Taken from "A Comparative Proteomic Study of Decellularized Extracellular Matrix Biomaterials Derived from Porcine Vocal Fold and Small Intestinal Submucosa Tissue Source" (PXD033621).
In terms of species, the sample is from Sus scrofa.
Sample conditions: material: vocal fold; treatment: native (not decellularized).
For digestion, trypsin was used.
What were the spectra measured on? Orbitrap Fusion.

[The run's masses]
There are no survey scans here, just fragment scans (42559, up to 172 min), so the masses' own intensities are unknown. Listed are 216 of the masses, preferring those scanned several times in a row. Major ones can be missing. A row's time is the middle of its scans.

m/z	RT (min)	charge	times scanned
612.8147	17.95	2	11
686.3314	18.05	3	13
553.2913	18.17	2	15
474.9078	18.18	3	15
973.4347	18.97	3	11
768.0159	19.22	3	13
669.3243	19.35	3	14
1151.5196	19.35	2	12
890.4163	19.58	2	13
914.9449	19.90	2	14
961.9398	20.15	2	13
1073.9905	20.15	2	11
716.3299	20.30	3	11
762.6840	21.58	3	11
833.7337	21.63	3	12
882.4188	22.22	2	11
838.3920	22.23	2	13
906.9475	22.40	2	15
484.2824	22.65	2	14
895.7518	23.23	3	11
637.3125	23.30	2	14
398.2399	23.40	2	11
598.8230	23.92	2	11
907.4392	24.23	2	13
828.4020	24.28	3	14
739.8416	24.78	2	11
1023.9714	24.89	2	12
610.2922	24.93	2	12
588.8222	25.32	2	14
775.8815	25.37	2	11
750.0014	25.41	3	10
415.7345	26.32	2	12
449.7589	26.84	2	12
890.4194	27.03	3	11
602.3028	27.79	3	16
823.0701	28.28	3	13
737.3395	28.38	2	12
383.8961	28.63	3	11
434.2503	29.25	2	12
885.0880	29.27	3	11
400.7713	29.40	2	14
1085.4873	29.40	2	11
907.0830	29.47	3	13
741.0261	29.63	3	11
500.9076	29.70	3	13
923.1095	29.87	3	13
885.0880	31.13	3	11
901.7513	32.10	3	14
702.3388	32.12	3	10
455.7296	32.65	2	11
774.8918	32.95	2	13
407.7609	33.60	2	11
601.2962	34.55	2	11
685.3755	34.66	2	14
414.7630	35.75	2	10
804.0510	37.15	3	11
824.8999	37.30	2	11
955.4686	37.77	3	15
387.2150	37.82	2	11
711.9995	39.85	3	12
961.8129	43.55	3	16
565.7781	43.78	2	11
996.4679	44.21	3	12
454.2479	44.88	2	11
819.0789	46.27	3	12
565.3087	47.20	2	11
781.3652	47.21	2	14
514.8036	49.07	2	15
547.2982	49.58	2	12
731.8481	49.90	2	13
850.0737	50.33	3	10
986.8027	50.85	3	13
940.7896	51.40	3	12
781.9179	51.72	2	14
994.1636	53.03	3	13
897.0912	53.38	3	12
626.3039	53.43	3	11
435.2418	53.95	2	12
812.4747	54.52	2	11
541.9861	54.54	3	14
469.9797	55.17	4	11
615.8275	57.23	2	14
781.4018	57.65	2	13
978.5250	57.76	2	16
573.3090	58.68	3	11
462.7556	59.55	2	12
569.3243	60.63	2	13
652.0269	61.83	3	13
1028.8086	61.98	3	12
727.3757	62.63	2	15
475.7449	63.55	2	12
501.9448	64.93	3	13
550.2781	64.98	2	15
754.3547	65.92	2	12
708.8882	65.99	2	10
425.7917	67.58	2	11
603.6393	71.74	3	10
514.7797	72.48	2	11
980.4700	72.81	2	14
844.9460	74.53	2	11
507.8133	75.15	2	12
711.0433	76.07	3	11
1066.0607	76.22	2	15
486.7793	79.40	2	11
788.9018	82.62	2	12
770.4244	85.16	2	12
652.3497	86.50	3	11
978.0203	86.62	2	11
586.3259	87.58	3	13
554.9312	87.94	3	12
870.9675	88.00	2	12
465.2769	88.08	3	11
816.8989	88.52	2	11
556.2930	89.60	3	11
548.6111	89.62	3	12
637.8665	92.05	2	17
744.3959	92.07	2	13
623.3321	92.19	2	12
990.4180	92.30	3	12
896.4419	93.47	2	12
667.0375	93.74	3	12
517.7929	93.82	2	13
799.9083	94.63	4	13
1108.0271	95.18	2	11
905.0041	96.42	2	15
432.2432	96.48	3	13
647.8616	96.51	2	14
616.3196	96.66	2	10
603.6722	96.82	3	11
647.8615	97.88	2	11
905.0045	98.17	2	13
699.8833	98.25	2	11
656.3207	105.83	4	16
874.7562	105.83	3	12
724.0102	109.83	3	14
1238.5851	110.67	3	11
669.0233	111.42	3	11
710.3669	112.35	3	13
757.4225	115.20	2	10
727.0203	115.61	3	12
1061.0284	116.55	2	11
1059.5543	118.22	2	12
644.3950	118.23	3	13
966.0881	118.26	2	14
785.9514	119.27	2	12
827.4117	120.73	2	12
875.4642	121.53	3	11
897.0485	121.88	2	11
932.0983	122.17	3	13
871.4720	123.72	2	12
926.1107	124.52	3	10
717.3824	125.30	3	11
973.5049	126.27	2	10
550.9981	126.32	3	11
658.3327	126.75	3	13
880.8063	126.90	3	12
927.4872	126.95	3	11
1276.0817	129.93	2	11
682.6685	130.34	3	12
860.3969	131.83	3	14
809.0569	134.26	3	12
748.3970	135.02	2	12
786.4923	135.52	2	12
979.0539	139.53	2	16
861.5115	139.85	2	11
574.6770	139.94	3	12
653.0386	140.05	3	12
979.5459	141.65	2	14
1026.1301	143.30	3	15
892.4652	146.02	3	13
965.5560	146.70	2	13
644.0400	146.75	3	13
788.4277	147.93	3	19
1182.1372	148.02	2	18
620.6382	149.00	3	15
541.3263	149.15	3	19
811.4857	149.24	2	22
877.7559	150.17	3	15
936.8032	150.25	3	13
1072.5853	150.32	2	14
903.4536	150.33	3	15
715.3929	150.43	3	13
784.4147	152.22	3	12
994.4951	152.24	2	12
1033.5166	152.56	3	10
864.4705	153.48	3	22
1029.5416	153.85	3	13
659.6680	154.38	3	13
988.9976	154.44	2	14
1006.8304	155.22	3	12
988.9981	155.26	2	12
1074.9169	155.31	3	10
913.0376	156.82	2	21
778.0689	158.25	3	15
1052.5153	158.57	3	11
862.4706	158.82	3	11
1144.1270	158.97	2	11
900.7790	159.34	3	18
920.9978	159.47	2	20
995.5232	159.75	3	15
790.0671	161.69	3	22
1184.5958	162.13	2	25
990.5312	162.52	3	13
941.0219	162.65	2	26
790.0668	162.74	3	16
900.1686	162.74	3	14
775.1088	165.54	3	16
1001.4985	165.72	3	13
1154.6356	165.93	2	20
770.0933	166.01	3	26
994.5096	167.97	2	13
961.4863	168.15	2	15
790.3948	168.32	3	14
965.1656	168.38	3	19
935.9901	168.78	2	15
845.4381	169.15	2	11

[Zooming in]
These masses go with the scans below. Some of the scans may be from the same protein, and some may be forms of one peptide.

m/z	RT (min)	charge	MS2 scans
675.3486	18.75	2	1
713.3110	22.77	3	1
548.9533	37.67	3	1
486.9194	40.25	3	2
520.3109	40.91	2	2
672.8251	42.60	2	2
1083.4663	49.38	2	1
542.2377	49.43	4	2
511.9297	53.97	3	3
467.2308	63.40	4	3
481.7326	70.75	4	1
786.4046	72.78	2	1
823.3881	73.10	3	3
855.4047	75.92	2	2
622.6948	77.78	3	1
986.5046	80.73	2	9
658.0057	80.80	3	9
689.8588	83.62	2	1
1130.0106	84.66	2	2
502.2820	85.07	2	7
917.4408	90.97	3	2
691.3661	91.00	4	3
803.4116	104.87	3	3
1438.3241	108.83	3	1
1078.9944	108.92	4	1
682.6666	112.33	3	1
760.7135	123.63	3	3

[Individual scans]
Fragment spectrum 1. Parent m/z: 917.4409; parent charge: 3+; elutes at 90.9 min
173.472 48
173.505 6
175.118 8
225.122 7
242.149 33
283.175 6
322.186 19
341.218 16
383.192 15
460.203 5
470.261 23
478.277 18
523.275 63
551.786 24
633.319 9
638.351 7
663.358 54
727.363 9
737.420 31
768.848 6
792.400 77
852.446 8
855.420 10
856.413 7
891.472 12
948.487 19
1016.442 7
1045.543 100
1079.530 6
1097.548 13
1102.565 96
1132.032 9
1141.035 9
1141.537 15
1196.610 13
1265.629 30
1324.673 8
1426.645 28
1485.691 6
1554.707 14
Fragment matches: 175.118 y1, 225.122 b2-NH3, 242.149 b2, 322.186 y2, 341.218 b3, 383.192 int PAVD, 470.261 b4, 478.277 y4, 523.275 y10^2, 551.786 y11^2, 633.319 y12^2, 638.351 b6, 663.358 y6, 737.420 b7, 768.848 y14-H2O^2, 792.400 y7, 852.446 b8, 891.472 y8, 948.487 y9, 1045.543 y10, 1079.530 b11-H2O, 1097.548 b11, 1102.565 y11, 1132.032 y22-H2O^2, 1141.035 y22^2, 1141.537 y22^2 iso1, 1196.610 b12, 1265.629 y12, 1324.673 b13, 1426.645 y13, 1485.691 b14, 1554.707 y14
Shortlist:
1. LQVEPAVDTSGVQC(+58.01)YGPGVEGQGVFR 99%
Protein: Filamin-A isoform 2 (A0A286ZNR2)

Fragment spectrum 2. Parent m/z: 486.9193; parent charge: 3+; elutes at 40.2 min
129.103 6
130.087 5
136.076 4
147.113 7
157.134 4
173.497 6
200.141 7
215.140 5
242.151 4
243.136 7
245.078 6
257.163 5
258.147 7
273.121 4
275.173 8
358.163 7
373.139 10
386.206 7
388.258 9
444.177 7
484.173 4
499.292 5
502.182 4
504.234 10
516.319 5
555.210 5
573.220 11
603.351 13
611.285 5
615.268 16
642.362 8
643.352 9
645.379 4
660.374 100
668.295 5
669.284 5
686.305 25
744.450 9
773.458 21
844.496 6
Fragment matches: 129.103 y1-H2O, 130.087 y1-NH3, 147.113 y1, 215.140 a2, 242.151 int QL, 243.136 b2, 245.078 int ED, 257.163 y2-H2O, 258.147 y2-NH3, 273.121 int GSQ, 275.173 y2, 358.163 b3, 373.139 int DEQ, 386.206 int LGSQ, 388.258 y3, 444.177 int DEQA, 499.292 y4-NH3, 502.182 int EDEQ, 516.319 y4, 603.351 y5, 615.268 b5, 642.362 y6-H2O, 643.352 y6-NH3, 660.374 y6, 668.295 b6-H2O, 669.284 b6-NH3, 686.305 b6, 773.458 y7, 844.496 y8
Shortlist:
1. IEDEQALGSQLQK 99%
Protein: Myosin-7 (MYH7, P79293)

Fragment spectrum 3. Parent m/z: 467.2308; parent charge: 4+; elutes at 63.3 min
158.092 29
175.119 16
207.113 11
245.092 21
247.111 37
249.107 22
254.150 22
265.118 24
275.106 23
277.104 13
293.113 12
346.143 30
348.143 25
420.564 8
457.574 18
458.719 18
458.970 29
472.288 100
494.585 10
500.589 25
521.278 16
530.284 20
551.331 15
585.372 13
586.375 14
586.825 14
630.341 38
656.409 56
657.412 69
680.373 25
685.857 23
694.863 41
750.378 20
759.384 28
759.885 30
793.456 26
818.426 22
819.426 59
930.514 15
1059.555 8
Fragment matches: 158.092 a2, 175.119 y1, 420.564 y10^3, 521.278 y8-H2O^2, 530.284 y8^2, 551.331 y4, 586.825 y9^2, 630.341 y10^2, 680.373 y5, 685.857 y11-H2O^2, 694.863 y11^2, 750.378 y12-H2O^2, 759.384 y12^2, 759.885 y12^2 iso1, 793.456 y6, 930.514 y7, 1059.555 y8
Shortlist:
1. NAYEESLEHLETFKR 99%
Protein: Myosin-7 (MYH7, P79293)
Probable second peptide in the scan: LC(+58.01)AIPSLR, 2+, precursor 465.76. Ions: 275.106 b2, 346.143 b3, 472.288 y4, 585.372 y5, 656.409 y6

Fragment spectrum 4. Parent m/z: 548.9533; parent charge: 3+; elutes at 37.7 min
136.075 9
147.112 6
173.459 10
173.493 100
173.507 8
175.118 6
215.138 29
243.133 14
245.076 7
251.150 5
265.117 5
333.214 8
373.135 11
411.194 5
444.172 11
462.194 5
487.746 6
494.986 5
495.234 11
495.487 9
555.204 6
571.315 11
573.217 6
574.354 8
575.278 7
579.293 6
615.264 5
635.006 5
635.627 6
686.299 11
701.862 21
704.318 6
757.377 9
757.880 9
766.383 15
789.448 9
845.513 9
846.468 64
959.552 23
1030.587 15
Compared with scan 2, the neutral mass is about 186.10 Da heavier. Shared peaks include scan 2's b2, b5, b6 and y1. Moved by the same mass: that scan's y3 to 574.354 (y4 here), y5 to 789.448 (y6 here), y6 to 846.468 (y7 here), y7 to 959.552 (y8 here), y8 to 1030.587 (y9 here).
Fragment matches: 147.112 y1, 215.138 a2, 243.133 b2, 245.076 int ED, 333.214 y2, 373.135 int DEQ, 444.172 int DEQA, 571.315 y10-NH3^2, 574.354 y4, 615.264 b5, 686.299 b6, 701.862 y12^2, 757.377 y13-H2O^2, 757.880 y13-H2O^2 iso1, 766.383 y13^2, 789.448 y6, 846.468 y7, 959.552 y8, 1030.587 y9
Shortlist:
1. IEDEQALGSQLQK(+58.01)K 75%
2. another sequence or form 25%
Protein: Myosin-7 (MYH7, P79293), if the peptide is right

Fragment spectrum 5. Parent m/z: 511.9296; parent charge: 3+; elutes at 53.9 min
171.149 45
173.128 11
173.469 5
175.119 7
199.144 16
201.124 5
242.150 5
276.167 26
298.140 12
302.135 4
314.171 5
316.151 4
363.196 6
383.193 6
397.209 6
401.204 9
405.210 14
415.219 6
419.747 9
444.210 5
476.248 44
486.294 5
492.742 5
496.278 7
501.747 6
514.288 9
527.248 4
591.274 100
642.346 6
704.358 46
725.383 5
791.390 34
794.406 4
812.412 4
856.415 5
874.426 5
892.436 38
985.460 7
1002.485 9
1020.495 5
Fragment matches: 171.149 a2, 173.128 int SL-CO, 175.119 y1, 199.144 b2, 201.124 int SL, 242.150 int LQ, 276.167 y2, 298.140 int DSL-H2O, 302.135 int VDS, 314.171 b3, 316.151 int DSL, 383.193 b4-H2O, 401.204 b4, 405.210 y3, 415.219 int VDSL, 444.210 int DSLQ, 476.248 y4, 486.294 a5, 496.278 b5-H2O, 501.747 y9-H2O^2, 514.288 b5, 591.274 y5, 642.346 b6, 704.358 y6, 725.383 b7-H2O, 791.390 y7, 812.412 b8-H2O, 874.426 y8-H2O, 892.436 y8, 1002.485 y9-H2O, 1020.495 y9
Shortlist:
1. VVDSLQTSLDAETR 99%
Protein: Myosin-7 (MYH7, P79293)

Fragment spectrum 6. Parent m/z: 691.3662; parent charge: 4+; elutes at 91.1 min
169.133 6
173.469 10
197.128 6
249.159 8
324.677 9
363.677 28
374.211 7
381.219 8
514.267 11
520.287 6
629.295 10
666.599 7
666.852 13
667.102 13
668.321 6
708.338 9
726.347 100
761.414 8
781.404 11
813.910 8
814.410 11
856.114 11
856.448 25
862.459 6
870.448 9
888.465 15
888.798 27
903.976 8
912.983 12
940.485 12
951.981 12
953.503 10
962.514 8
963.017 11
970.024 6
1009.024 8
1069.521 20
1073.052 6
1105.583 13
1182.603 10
Fragment matches: no assignments
Shortlist: unassigned

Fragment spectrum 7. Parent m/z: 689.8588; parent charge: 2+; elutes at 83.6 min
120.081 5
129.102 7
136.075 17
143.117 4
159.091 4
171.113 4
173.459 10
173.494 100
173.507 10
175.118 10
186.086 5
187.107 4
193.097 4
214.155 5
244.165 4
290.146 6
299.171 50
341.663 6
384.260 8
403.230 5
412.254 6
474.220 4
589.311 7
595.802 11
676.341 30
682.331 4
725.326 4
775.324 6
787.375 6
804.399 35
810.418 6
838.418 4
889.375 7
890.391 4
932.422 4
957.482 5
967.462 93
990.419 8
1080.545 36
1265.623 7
Fragment matches: 136.075 imm(Y), 143.117 a2, 159.091 imm(W), 171.113 b2, 175.118 y1, 186.086 int GQ, 290.146 y2, 299.171 b3, 384.260 a4, 403.230 y3, 412.254 b4, 589.311 y4, 595.802 y9-H2O^2, 676.341 y5, 787.375 y6-NH3, 804.399 y6, 967.462 y7, 1080.545 y8, 1265.623 y10
Shortlist:
1. LGQIYQSWLDR 99%
Protein: Protein RER1 (A0A480JR30)

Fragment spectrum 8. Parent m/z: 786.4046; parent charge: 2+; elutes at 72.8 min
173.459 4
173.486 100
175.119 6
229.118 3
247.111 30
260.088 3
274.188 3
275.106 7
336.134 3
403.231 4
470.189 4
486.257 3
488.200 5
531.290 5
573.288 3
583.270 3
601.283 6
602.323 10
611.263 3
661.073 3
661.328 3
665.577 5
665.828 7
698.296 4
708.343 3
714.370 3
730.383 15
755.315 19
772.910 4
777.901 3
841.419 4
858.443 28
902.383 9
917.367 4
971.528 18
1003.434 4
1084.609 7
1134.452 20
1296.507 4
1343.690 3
Fragment matches: 175.119 y1, 229.118 b2, 260.088 int DSG, 274.188 y2, 403.231 y3, 470.189 b5-H2O, 488.200 b5, 531.290 y4, 573.288 a6, 583.270 b6-H2O, 601.283 b6, 602.323 y5, 714.370 b7, 730.383 y6, 777.901 p-NH3^2, 841.419 y7-NH3, 858.443 y7, 971.528 y8, 1084.609 y9, 1343.690 y12
Shortlist:
1. LDSGDLLQQAQEVR 99%
Protein: Nicotinate phosphoribosyltransferase (NAPRT, A0A8D1GQD1)

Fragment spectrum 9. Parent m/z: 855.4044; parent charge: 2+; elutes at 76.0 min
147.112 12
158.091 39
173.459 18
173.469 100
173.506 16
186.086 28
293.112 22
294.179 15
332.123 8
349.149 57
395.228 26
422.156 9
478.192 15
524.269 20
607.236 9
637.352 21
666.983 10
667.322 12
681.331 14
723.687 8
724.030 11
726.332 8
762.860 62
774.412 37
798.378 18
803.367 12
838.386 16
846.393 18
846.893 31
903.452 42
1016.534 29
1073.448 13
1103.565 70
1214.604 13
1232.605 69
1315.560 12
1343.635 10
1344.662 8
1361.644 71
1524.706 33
Relative to scan 3, this peptide measures about 156.10 Da lighter. Moved by the same mass: scan 3's y4 to 395.228 (y3 here), y5 to 524.269 (y4 here), y6 to 637.352 (y5 here), y7 to 774.412 (y6 here), y8 to 903.452 (y7 here).
Fragment matches: 147.112 y1, 158.091 a2, 186.086 b2, 293.112 int YE, 294.179 y2, 332.123 b3-NH3, 349.149 b3, 395.228 y3, 422.156 int YEE, 478.192 b4, 524.269 y4, 607.236 b5, 637.352 y5, 681.331 y11^2, 762.860 y12^2, 774.412 y6, 798.378 y13^2, 846.393 p-H2O^2, 846.893 p-NH3^2, 903.452 y7, 1016.534 y8, 1073.448 b9, 1103.565 y9, 1214.604 y10-H2O, 1232.605 y10, 1315.560 b11, 1343.635 y11-H2O, 1361.644 y11, 1524.706 y12
Shortlist:
1. NAYEESLEHLETFK 99%
Protein: Myosin-7 (MYH7, P79293)

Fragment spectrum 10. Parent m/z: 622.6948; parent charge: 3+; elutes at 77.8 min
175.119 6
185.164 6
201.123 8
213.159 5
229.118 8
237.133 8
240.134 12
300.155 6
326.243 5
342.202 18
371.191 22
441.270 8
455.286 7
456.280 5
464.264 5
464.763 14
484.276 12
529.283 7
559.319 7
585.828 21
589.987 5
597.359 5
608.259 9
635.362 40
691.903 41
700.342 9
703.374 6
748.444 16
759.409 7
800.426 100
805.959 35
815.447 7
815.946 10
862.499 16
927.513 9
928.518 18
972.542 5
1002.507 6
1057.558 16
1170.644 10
Fragment matches: 175.119 y1, 185.164 int LV-CO, 201.123 int SI, 213.159 int LV, 229.118 int ID, 300.155 int AID, 326.243 int ILV, 342.202 int IDI, 371.191 b4, 441.270 int DILV, 455.286 int IDIL, 456.280 a5, 464.763 y9^2, 484.276 b5, 529.283 y10^2, 559.319 y5, 585.828 y11^2, 597.359 b6, 635.362 y12^2, 691.903 y13^2, 703.374 y7, 748.444 y14^2, 800.426 y8, 805.959 y15^2, 862.499 y16^2, 928.518 y9, 1057.558 y10, 1170.644 y11
Shortlist:
1. AAIDILVIEKPGSPSSIR 99%
Protein: Myosin-binding protein H (A0A8D1W4V3)

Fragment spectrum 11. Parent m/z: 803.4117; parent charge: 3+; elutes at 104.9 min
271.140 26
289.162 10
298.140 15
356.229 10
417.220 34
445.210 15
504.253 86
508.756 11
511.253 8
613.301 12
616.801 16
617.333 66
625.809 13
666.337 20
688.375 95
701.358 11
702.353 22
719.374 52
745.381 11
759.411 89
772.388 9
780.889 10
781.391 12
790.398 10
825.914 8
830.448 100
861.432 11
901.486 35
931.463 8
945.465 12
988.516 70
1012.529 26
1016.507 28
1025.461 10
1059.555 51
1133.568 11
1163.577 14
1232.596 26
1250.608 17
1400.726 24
Fragment matches: 289.162 y2, 298.140 int PEA, 417.220 y3, 445.210 int PEAF, 504.253 y4, 508.756 b9^2, 616.801 b11-H2O^2, 617.333 y5, 625.809 b11^2, 666.337 b12-H2O^2, 688.375 y6, 701.358 b6-H2O, 702.353 b6-NH3, 719.374 b6, 759.411 y7, 780.889 b15-H2O^2, 781.391 b15-H2O^2 iso1, 830.448 y8, 901.486 y9, 945.465 b8, 988.516 y10, 1016.507 b9, 1059.555 y11, 1163.577 b10, 1232.596 b11-H2O, 1250.608 b11
Shortlist:
1. KNFESLPEAFSVASAAAALSQNR 99%
Protein: Dolichyl-diphosphooligosaccharide--protein glycosyltransferase subunit 2 (RPN2, Q9GL01)

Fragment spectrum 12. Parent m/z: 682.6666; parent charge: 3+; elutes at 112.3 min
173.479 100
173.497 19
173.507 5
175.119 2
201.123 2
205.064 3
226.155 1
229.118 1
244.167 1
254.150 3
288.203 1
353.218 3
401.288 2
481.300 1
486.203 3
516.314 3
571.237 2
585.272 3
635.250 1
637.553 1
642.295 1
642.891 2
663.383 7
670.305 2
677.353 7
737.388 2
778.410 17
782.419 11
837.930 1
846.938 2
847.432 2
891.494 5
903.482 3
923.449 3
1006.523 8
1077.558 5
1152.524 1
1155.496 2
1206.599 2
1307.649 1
Fragment matches: 175.119 y1, 205.064 a2, 254.150 int PGV, 288.203 y2, 353.218 int PGVV, 401.288 y3, 486.203 b5, 516.314 y4, 585.272 b6, 642.295 b7, 663.383 y5, 778.410 y6, 891.494 y7, 1006.523 y8, 1077.558 y9, 1155.496 b12, 1206.599 y10, 1307.649 y11
Shortlist:
1. C(+58.01)APGVVGPTEADIDFDIIR 99%
Protein: Filamin-A isoform 2 (A0A286ZNR2)

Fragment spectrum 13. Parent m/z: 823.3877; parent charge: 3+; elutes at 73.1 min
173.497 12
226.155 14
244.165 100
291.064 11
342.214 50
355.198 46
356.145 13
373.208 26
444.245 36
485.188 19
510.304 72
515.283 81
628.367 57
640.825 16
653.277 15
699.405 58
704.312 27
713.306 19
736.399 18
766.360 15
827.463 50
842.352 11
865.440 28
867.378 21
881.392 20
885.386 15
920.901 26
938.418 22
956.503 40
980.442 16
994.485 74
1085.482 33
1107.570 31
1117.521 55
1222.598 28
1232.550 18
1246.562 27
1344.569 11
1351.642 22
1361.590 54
Fragment matches: 226.155 y2-H2O, 244.165 y2, 291.064 int EC(+58.01), 342.214 b4, 355.198 y3-H2O, 356.145 int PEE, 373.208 y3, 444.245 y4, 485.188 int PEEE, 510.304 b6, 515.283 y5, 628.367 y6, 653.277 int PAPEEE, 699.405 y7, 736.399 b8, 827.463 y8, 865.440 b9, 885.386 b16^2, 920.901 b17^2, 956.503 y9, 994.485 b10, 1107.570 b11, 1117.521 y10, 1222.598 b12, 1246.562 y11, 1344.569 y12-NH3, 1351.642 b13, 1361.590 y12
Shortlist:
1. KAAAPAPEEELDEC(+58.01)EQALAAEPK 99%
Protein: Elongation factor 1-gamma (EEF1G, Q29387)

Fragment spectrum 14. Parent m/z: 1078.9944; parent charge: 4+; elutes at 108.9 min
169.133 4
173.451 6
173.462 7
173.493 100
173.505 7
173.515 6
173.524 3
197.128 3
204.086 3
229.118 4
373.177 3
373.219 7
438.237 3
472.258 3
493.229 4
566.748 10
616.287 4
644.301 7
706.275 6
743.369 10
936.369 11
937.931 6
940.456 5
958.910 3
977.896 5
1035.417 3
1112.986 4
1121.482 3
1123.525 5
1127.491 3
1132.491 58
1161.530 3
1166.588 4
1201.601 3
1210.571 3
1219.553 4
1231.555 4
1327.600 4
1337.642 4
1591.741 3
Fragment matches: 229.118 b2, 373.219 y3, 472.258 int PFQV, 493.229 b4, 566.748 y10^2, 616.287 y11^2, 644.301 int PSSPFQ, 706.275 y6, 936.369 y8, 937.931 y17^2, 1121.482 b20^2, 1132.491 y10, 1219.553 b22^2, 1231.555 y11
Shortlist:
1. VEYTPYEEGLHSVDVTYDGSPVPSSPFQVPVTEGC(+58.01)DPTR via the M+1 peak 60%
2. another sequence or form 40%
Protein: Filamin-A isoform 2 (A0A286ZNR2), if the peptide is right

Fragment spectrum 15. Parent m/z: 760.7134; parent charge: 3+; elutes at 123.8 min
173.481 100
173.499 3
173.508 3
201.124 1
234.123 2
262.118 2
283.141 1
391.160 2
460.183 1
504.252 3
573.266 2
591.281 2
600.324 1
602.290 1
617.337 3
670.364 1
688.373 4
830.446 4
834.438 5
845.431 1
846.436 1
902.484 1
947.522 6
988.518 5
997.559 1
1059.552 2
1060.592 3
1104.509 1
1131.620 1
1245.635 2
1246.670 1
Against scan 11, the neutral mass is about 128.09 Da lighter. Recurring here: scan 11's y4, y5, y6, y8, y10 and y11. Moved by the same mass: scan 11's b6 to 591.281 (b5 here).
Fragment matches: 234.123 a2, 262.118 b2, 391.160 b3, 460.183 b4-H2O, 504.252 y4, 573.266 b5-H2O, 591.281 b5, 617.337 y5, 670.364 y6-H2O, 688.373 y6, 830.446 y8, 845.431 y17^2, 988.518 y10, 1059.552 y11, 1104.509 b10-H2O
Shortlist:
1. NFESLPEAFSVASAAAALSQNR 90%
Protein: Dolichyl-diphosphooligosaccharide--protein glycosyltransferase subunit 2 (RPN2, Q9GL01)

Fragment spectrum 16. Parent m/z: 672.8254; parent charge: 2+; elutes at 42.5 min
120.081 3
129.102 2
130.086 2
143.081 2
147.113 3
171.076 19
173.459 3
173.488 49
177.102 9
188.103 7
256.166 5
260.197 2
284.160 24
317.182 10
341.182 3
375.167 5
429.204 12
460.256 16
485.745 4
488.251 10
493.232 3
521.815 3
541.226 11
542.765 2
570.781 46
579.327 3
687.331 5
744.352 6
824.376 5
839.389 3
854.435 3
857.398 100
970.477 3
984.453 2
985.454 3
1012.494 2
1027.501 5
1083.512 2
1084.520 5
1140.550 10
Fragment matches: 129.102 y1-H2O, 130.086 y1-NH3, 143.081 b2, 147.113 y1, 260.197 y2, 429.204 y7^2, 460.256 a5, 488.251 b5, 839.389 y7-H2O, 857.398 y7
Shortlist:
1. AAM(+15.99)VVSEEDHLK 25%
2. another sequence or form 75%
Protein: Ryanodine receptor 2 (A0A4X1UPM2), if the peptide is right

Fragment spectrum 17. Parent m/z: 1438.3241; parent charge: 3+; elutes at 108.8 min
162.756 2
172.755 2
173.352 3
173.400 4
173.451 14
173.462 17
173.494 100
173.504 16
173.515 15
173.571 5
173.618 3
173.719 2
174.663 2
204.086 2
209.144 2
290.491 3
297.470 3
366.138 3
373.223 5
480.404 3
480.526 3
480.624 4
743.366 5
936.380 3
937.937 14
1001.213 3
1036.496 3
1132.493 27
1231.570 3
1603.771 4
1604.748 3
Fragment matches: 373.223 y3, 936.380 y8, 937.937 y17^2, 1132.493 y10, 1231.570 y11, 1603.771 y14
Shortlist:
1. VEYTPYEEGLHSVDVTYDGSPVPSSPFQVPVTEGC(+58.01)DPTR via the M+1 peak 60%
2. another sequence or form 40%
Protein: Filamin-A isoform 2 (A0A286ZNR2), if the peptide is right

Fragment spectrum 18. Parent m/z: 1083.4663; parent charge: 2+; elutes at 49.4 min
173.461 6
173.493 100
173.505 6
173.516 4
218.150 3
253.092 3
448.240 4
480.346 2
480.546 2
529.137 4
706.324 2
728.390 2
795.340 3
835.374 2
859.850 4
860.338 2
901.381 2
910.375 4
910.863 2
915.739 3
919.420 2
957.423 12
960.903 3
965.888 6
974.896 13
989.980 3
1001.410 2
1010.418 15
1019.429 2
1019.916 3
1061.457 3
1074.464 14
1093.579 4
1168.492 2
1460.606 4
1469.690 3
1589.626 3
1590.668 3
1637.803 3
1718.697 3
Fragment matches: 218.150 y2, 253.092 b2, 448.240 y4, 529.137 b4, 706.324 y6, 795.340 b12^2, 835.374 y7, 859.850 b13^2, 901.381 b14-H2O^2, 910.375 b14^2, 957.423 y15^2, 965.888 b15-H2O^2, 974.896 b15^2, 1001.410 b16-H2O^2, 1010.418 b16^2, 1074.464 p-H2O^2, 1168.492 b9, 1460.606 b11, 1637.803 y13, 1718.697 b13
Shortlist:
1. HDC(+58.01)DLLREQYEEETEAK 99%
Protein: Myosin-7 (MYH7, P79293)

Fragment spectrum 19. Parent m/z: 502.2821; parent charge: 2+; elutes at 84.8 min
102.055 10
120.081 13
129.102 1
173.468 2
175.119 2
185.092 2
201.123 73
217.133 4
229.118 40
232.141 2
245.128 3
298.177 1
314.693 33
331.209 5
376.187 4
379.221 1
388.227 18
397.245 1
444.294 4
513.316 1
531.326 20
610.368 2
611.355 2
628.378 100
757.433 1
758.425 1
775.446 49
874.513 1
Fragment matches: no assignments
Shortlist: no peptide assigned

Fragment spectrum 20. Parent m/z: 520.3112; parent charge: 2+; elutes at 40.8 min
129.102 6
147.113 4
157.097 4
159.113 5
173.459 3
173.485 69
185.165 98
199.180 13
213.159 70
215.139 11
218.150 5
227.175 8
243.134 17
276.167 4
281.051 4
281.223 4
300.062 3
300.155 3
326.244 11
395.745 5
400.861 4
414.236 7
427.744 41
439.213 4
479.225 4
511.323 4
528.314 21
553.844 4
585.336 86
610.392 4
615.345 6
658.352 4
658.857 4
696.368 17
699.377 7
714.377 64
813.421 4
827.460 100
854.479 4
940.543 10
Fragment matches: 129.102 y1-H2O, 147.113 y1, 157.097 int GV, 185.165 a2, 199.180 int LL-CO, 213.159 b2, 215.139 int LE-CO, 218.150 y2, 227.175 int LL, 243.134 int LE, 300.155 int LEG, 326.244 b3, 414.236 y9^2, 528.314 y6, 585.336 y7, 696.368 y8-H2O, 714.377 y8, 827.460 y9, 940.543 y10
Shortlist:
1. VLLEGPGGVAK 99%
Protein: Aspartyl/asparaginyl beta-hydroxylase (ASPH, A0A8D0RSK1)

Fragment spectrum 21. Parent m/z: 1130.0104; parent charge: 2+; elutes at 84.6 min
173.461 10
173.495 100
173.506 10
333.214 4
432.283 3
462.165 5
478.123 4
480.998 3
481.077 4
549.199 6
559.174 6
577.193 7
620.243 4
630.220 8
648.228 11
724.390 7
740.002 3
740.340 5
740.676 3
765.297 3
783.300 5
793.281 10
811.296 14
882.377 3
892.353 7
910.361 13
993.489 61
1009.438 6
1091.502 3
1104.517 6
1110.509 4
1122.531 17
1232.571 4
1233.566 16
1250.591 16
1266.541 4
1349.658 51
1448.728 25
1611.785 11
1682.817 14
Fragment matches: 333.214 y3, 432.283 y4, 478.123 b5, 549.199 a6, 577.193 b6, 630.220 b7-H2O, 648.228 b7, 724.390 y6, 783.300 a8, 793.281 b8-H2O, 811.296 b8, 892.353 b9-H2O, 910.361 b9, 993.489 y9, 1009.438 b10, 1104.517 y10-H2O, 1122.531 y10, 1232.571 y11-H2O, 1233.566 y11-NH3, 1250.591 y11, 1266.541 b12, 1349.658 y12, 1448.728 y13, 1611.785 y14, 1682.817 y15
Shortlist:
1. DGSC(+58.01)GVAYVVQEPGDYEVSVK 99%
Protein: Filamin-A isoform 2 (A0A286ZNR2)

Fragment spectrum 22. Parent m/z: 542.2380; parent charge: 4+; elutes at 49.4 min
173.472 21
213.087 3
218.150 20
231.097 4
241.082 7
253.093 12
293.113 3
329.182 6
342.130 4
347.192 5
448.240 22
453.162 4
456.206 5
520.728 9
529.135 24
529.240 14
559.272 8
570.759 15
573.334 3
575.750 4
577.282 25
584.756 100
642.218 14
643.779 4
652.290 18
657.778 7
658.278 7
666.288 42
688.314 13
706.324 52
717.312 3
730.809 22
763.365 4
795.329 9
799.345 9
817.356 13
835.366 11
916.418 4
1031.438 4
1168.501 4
The same neutral mass as scan 18, in a different charge state and at about the same time. The peaks in common include scan 18's b2, b4, b9, b12^2, y2, y4, y6 and y7.
Fragment matches: 213.087 int ET-H2O, 218.150 y2, 231.097 int ET, 253.093 b2, 293.113 int YE, 329.182 y3-H2O, 347.192 y3, 448.240 y4, 456.206 b7^2, 520.728 b8^2, 529.135 b4, 559.272 y5-H2O, 575.750 b9-H2O^2, 577.282 y5, 584.756 b9^2, 642.218 b5, 657.778 b10-NH3^2, 658.278 b10-NH3^2 iso1, 666.288 b10^2, 688.314 y6-H2O, 706.324 y6, 730.809 b11^2, 795.329 b12^2, 817.356 y7-H2O, 835.366 y7, 1168.501 b9
Shortlist:
1. HDC(+58.01)DLLREQYEEETEAK 99%
Protein: Myosin-7 (MYH7, P79293)

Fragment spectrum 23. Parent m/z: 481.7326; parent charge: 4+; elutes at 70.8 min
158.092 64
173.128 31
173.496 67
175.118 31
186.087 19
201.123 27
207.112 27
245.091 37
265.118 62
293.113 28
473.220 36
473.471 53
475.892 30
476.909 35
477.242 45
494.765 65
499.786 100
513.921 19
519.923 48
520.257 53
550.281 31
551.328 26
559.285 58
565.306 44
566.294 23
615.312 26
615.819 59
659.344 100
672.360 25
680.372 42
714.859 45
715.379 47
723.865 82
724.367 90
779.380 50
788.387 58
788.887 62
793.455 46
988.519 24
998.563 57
Fragment matches: no assignments
Shortlist: not identified

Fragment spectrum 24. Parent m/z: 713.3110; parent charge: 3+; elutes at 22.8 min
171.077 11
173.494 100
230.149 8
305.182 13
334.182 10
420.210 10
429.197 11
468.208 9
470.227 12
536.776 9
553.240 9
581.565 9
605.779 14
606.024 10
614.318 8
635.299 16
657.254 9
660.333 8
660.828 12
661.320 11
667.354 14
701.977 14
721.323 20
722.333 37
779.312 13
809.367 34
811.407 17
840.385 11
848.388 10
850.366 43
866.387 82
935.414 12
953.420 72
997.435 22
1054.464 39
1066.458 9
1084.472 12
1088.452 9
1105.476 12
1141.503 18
Fragment matches: 230.149 b2, 305.182 y3, 420.210 y4, 468.208 y10-H2O^2, 635.299 y6, 721.323 b7, 722.333 y7, 809.367 y8, 848.388 y9-H2O, 850.366 b8, 866.387 y9, 935.414 y10-H2O, 953.420 y10, 997.435 b9, 1054.464 y11, 1066.458 b10-H2O, 1084.472 b10, 1141.503 y12
Shortlist:
1. TKSC(+58.01)SGVEFSTSGSSNTDTGK 99%
Protein: Non-selective voltage-gated ion channel VDAC2 (VDAC2, Q9MZ15)

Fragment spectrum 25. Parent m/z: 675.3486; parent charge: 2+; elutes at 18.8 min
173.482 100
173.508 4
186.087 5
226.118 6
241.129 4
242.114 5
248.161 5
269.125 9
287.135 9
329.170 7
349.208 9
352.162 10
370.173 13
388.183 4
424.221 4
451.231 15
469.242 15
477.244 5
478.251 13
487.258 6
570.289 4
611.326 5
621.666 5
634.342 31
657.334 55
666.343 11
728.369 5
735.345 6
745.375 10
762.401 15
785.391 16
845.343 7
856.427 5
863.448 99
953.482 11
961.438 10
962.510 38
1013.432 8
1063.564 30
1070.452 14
Fragment matches: 186.087 b3, 248.161 y2, 269.125 b4-H2O, 287.135 b4, 349.208 y3, 370.173 b5-H2O, 388.183 b5, 469.242 b6-H2O, 478.251 y4, 570.289 b7-H2O, 611.326 y12^2, 634.342 y6, 666.343 p-H2O^2, 745.375 y7-NH3, 762.401 y7, 863.448 y8, 962.510 y9, 1063.564 y10
Shortlist:
1. AGGTTVTQGVETTK 99%
Protein: Ig lambda chain C region (P01846)

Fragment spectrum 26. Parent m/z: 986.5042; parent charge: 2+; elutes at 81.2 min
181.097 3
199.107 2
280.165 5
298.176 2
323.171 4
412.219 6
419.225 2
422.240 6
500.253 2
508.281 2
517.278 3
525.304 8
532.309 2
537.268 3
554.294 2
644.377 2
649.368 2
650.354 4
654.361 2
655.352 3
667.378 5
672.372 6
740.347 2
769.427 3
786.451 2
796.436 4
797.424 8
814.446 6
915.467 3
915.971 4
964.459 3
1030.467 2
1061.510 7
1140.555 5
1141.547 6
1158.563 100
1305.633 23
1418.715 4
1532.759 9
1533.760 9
Fragment matches: 181.097 int PT-H2O, 199.107 int PT, 280.165 int PTV-H2O, 298.176 int PTV, 323.171 b4-H2O, 412.219 int PTVN, 419.225 y4, 422.240 b5-H2O, 525.304 int PTVNL, 532.309 y5, 537.268 b6-NH3, 554.294 b6, 649.368 b7-H2O, 650.354 b7-NH3, 667.378 b7, 672.372 int PTVNLF, 786.451 a8, 796.436 b8-H2O, 797.424 b8-NH3, 814.446 b8, 915.467 y17^2, 915.971 y17^2 iso1, 964.459 y9, 1061.510 y10, 1140.555 y11-H2O, 1141.547 y11-NH3, 1158.563 y11, 1305.633 y12, 1418.715 y13, 1532.759 y14, 1533.760 y14 iso1
Shortlist:
1. AAPTVNLFPPSSEELGTNK 99%
Protein: Ig lambda chain C region (P01846)

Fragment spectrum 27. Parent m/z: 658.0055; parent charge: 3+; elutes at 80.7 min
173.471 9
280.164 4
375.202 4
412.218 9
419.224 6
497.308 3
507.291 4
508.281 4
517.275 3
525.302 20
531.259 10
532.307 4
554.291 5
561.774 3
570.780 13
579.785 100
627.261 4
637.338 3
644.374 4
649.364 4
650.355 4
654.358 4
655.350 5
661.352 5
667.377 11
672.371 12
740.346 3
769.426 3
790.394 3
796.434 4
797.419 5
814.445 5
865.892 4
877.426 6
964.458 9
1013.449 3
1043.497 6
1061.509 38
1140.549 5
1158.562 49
Same neutral mass as scan 26, in a different charge state and at about the same time. Recurring here: scan 26's b6, b7, b8, y4, y5, y9, y10 and y11.
Fragment matches: 375.202 int NLF, 412.218 int PTVN, 419.224 y4, 525.302 int PTVNL, 531.259 y10^2, 532.307 y5, 554.291 b6, 570.780 y11-H2O^2, 579.785 y11^2, 627.261 int PPSSEE, 649.364 b7-H2O, 650.355 b7-NH3, 661.352 y6, 667.377 b7, 672.371 int PTVNLF, 790.394 y7, 796.434 b8-H2O, 797.419 b8-NH3, 814.445 b8, 877.426 y8, 964.458 y9, 1043.497 y10-H2O, 1061.509 y10, 1140.549 y11-H2O, 1158.562 y11
Shortlist:
1. AAPTVNLFPPSSEELGTNK 99%
Protein: Ig lambda chain C region (P01846)

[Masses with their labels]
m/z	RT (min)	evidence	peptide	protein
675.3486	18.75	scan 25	AGGTTVTQGVETTK	Ig lambda chain C region (P01846)
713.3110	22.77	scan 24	TKSC(+58.01)SGVEFSTSGSSNTDTGK	VDAC2
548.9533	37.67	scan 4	IEDEQALGSQLQK(+58.01)K (uncertain)	MYH7, if the peptide is right
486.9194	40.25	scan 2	IEDEQALGSQLQK	MYH7
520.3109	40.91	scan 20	VLLEGPGGVAK	ASPH
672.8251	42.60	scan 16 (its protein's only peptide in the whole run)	AAM(+15.99)VVSEEDHLK (only a guess)	Ryanodine receptor 2 (A0A4X1UPM2), if the peptide is right (rests on one peptide)
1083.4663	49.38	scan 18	HDC(+58.01)DLLREQYEEETEAK	MYH7
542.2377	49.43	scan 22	HDC(+58.01)DLLREQYEEETEAK	MYH7
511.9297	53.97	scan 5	VVDSLQTSLDAETR	MYH7
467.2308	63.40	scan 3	NAYEESLEHLETFKR	MYH7
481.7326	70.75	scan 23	unlabelled	-
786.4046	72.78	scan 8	LDSGDLLQQAQEVR	NAPRT
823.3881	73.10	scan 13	KAAAPAPEEELDEC(+58.01)EQALAAEPK	EEF1G
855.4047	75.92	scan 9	NAYEESLEHLETFK	MYH7
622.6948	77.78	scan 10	AAIDILVIEKPGSPSSIR	Myosin-binding protein H (A0A8D1W4V3)
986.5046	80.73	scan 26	AAPTVNLFPPSSEELGTNK	Ig lambda chain C region (P01846)
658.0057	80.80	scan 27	AAPTVNLFPPSSEELGTNK	Ig lambda chain C region (P01846)
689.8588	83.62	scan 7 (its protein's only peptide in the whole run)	LGQIYQSWLDR	Protein RER1 (A0A480JR30) (rests on one peptide)
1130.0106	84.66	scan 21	DGSC(+58.01)GVAYVVQEPGDYEVSVK	Filamin-A isoform 2 (A0A286ZNR2)
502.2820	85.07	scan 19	unlabelled	-
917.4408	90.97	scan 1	LQVEPAVDTSGVQC(+58.01)YGPGVEGQGVFR	Filamin-A isoform 2 (A0A286ZNR2)
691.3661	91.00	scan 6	unlabelled	-
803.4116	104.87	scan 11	KNFESLPEAFSVASAAAALSQNR	RPN2
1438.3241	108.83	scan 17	VEYTPYEEGLHSVDVTYDGSPVPSSPFQVPVTEGC(+58.01)DPTR via the M+1 peak (uncertain)	Filamin-A isoform 2 (A0A286ZNR2), if the peptide is right
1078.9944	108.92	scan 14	VEYTPYEEGLHSVDVTYDGSPVPSSPFQVPVTEGC(+58.01)DPTR via the M+1 peak (uncertain)	Filamin-A isoform 2 (A0A286ZNR2), if the peptide is right
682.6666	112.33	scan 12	C(+58.01)APGVVGPTEADIDFDIIR	Filamin-A isoform 2 (A0A286ZNR2)
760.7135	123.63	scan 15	NFESLPEAFSVASAAAALSQNR	RPN2

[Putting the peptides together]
- Scans 1, 12 and 21: 3 peptides of Filamin-A isoform 2 (A0A286ZNR2). These scans cover residues 810-828, 1247-1272 and 2290-2310 of its 2647 residues. Scans 14 and 17 may belong here too.
- Scans 2, 3, 5, 9, 18 and 22: 5 peptides of Myosin-7 (MYH7, P79293). These scans cover residues 1094-1106, 1338-1354, 1486-1500 and 1593-1606 of its 1935 residues. Scan 4 may belong here too.
- Scans 11 and 15: 2 peptides of Dolichyl-diphosphooligosaccharide--protein glycosyltransferase subunit 2 (RPN2, Q9GL01). These scans cover residues 245-267 of its 629 residues.
- Scans 25, 26 and 27: 2 peptides of Ig lambda chain C region (P01846). These scans cover residues 4-22 and 43-56 of its 105 residues.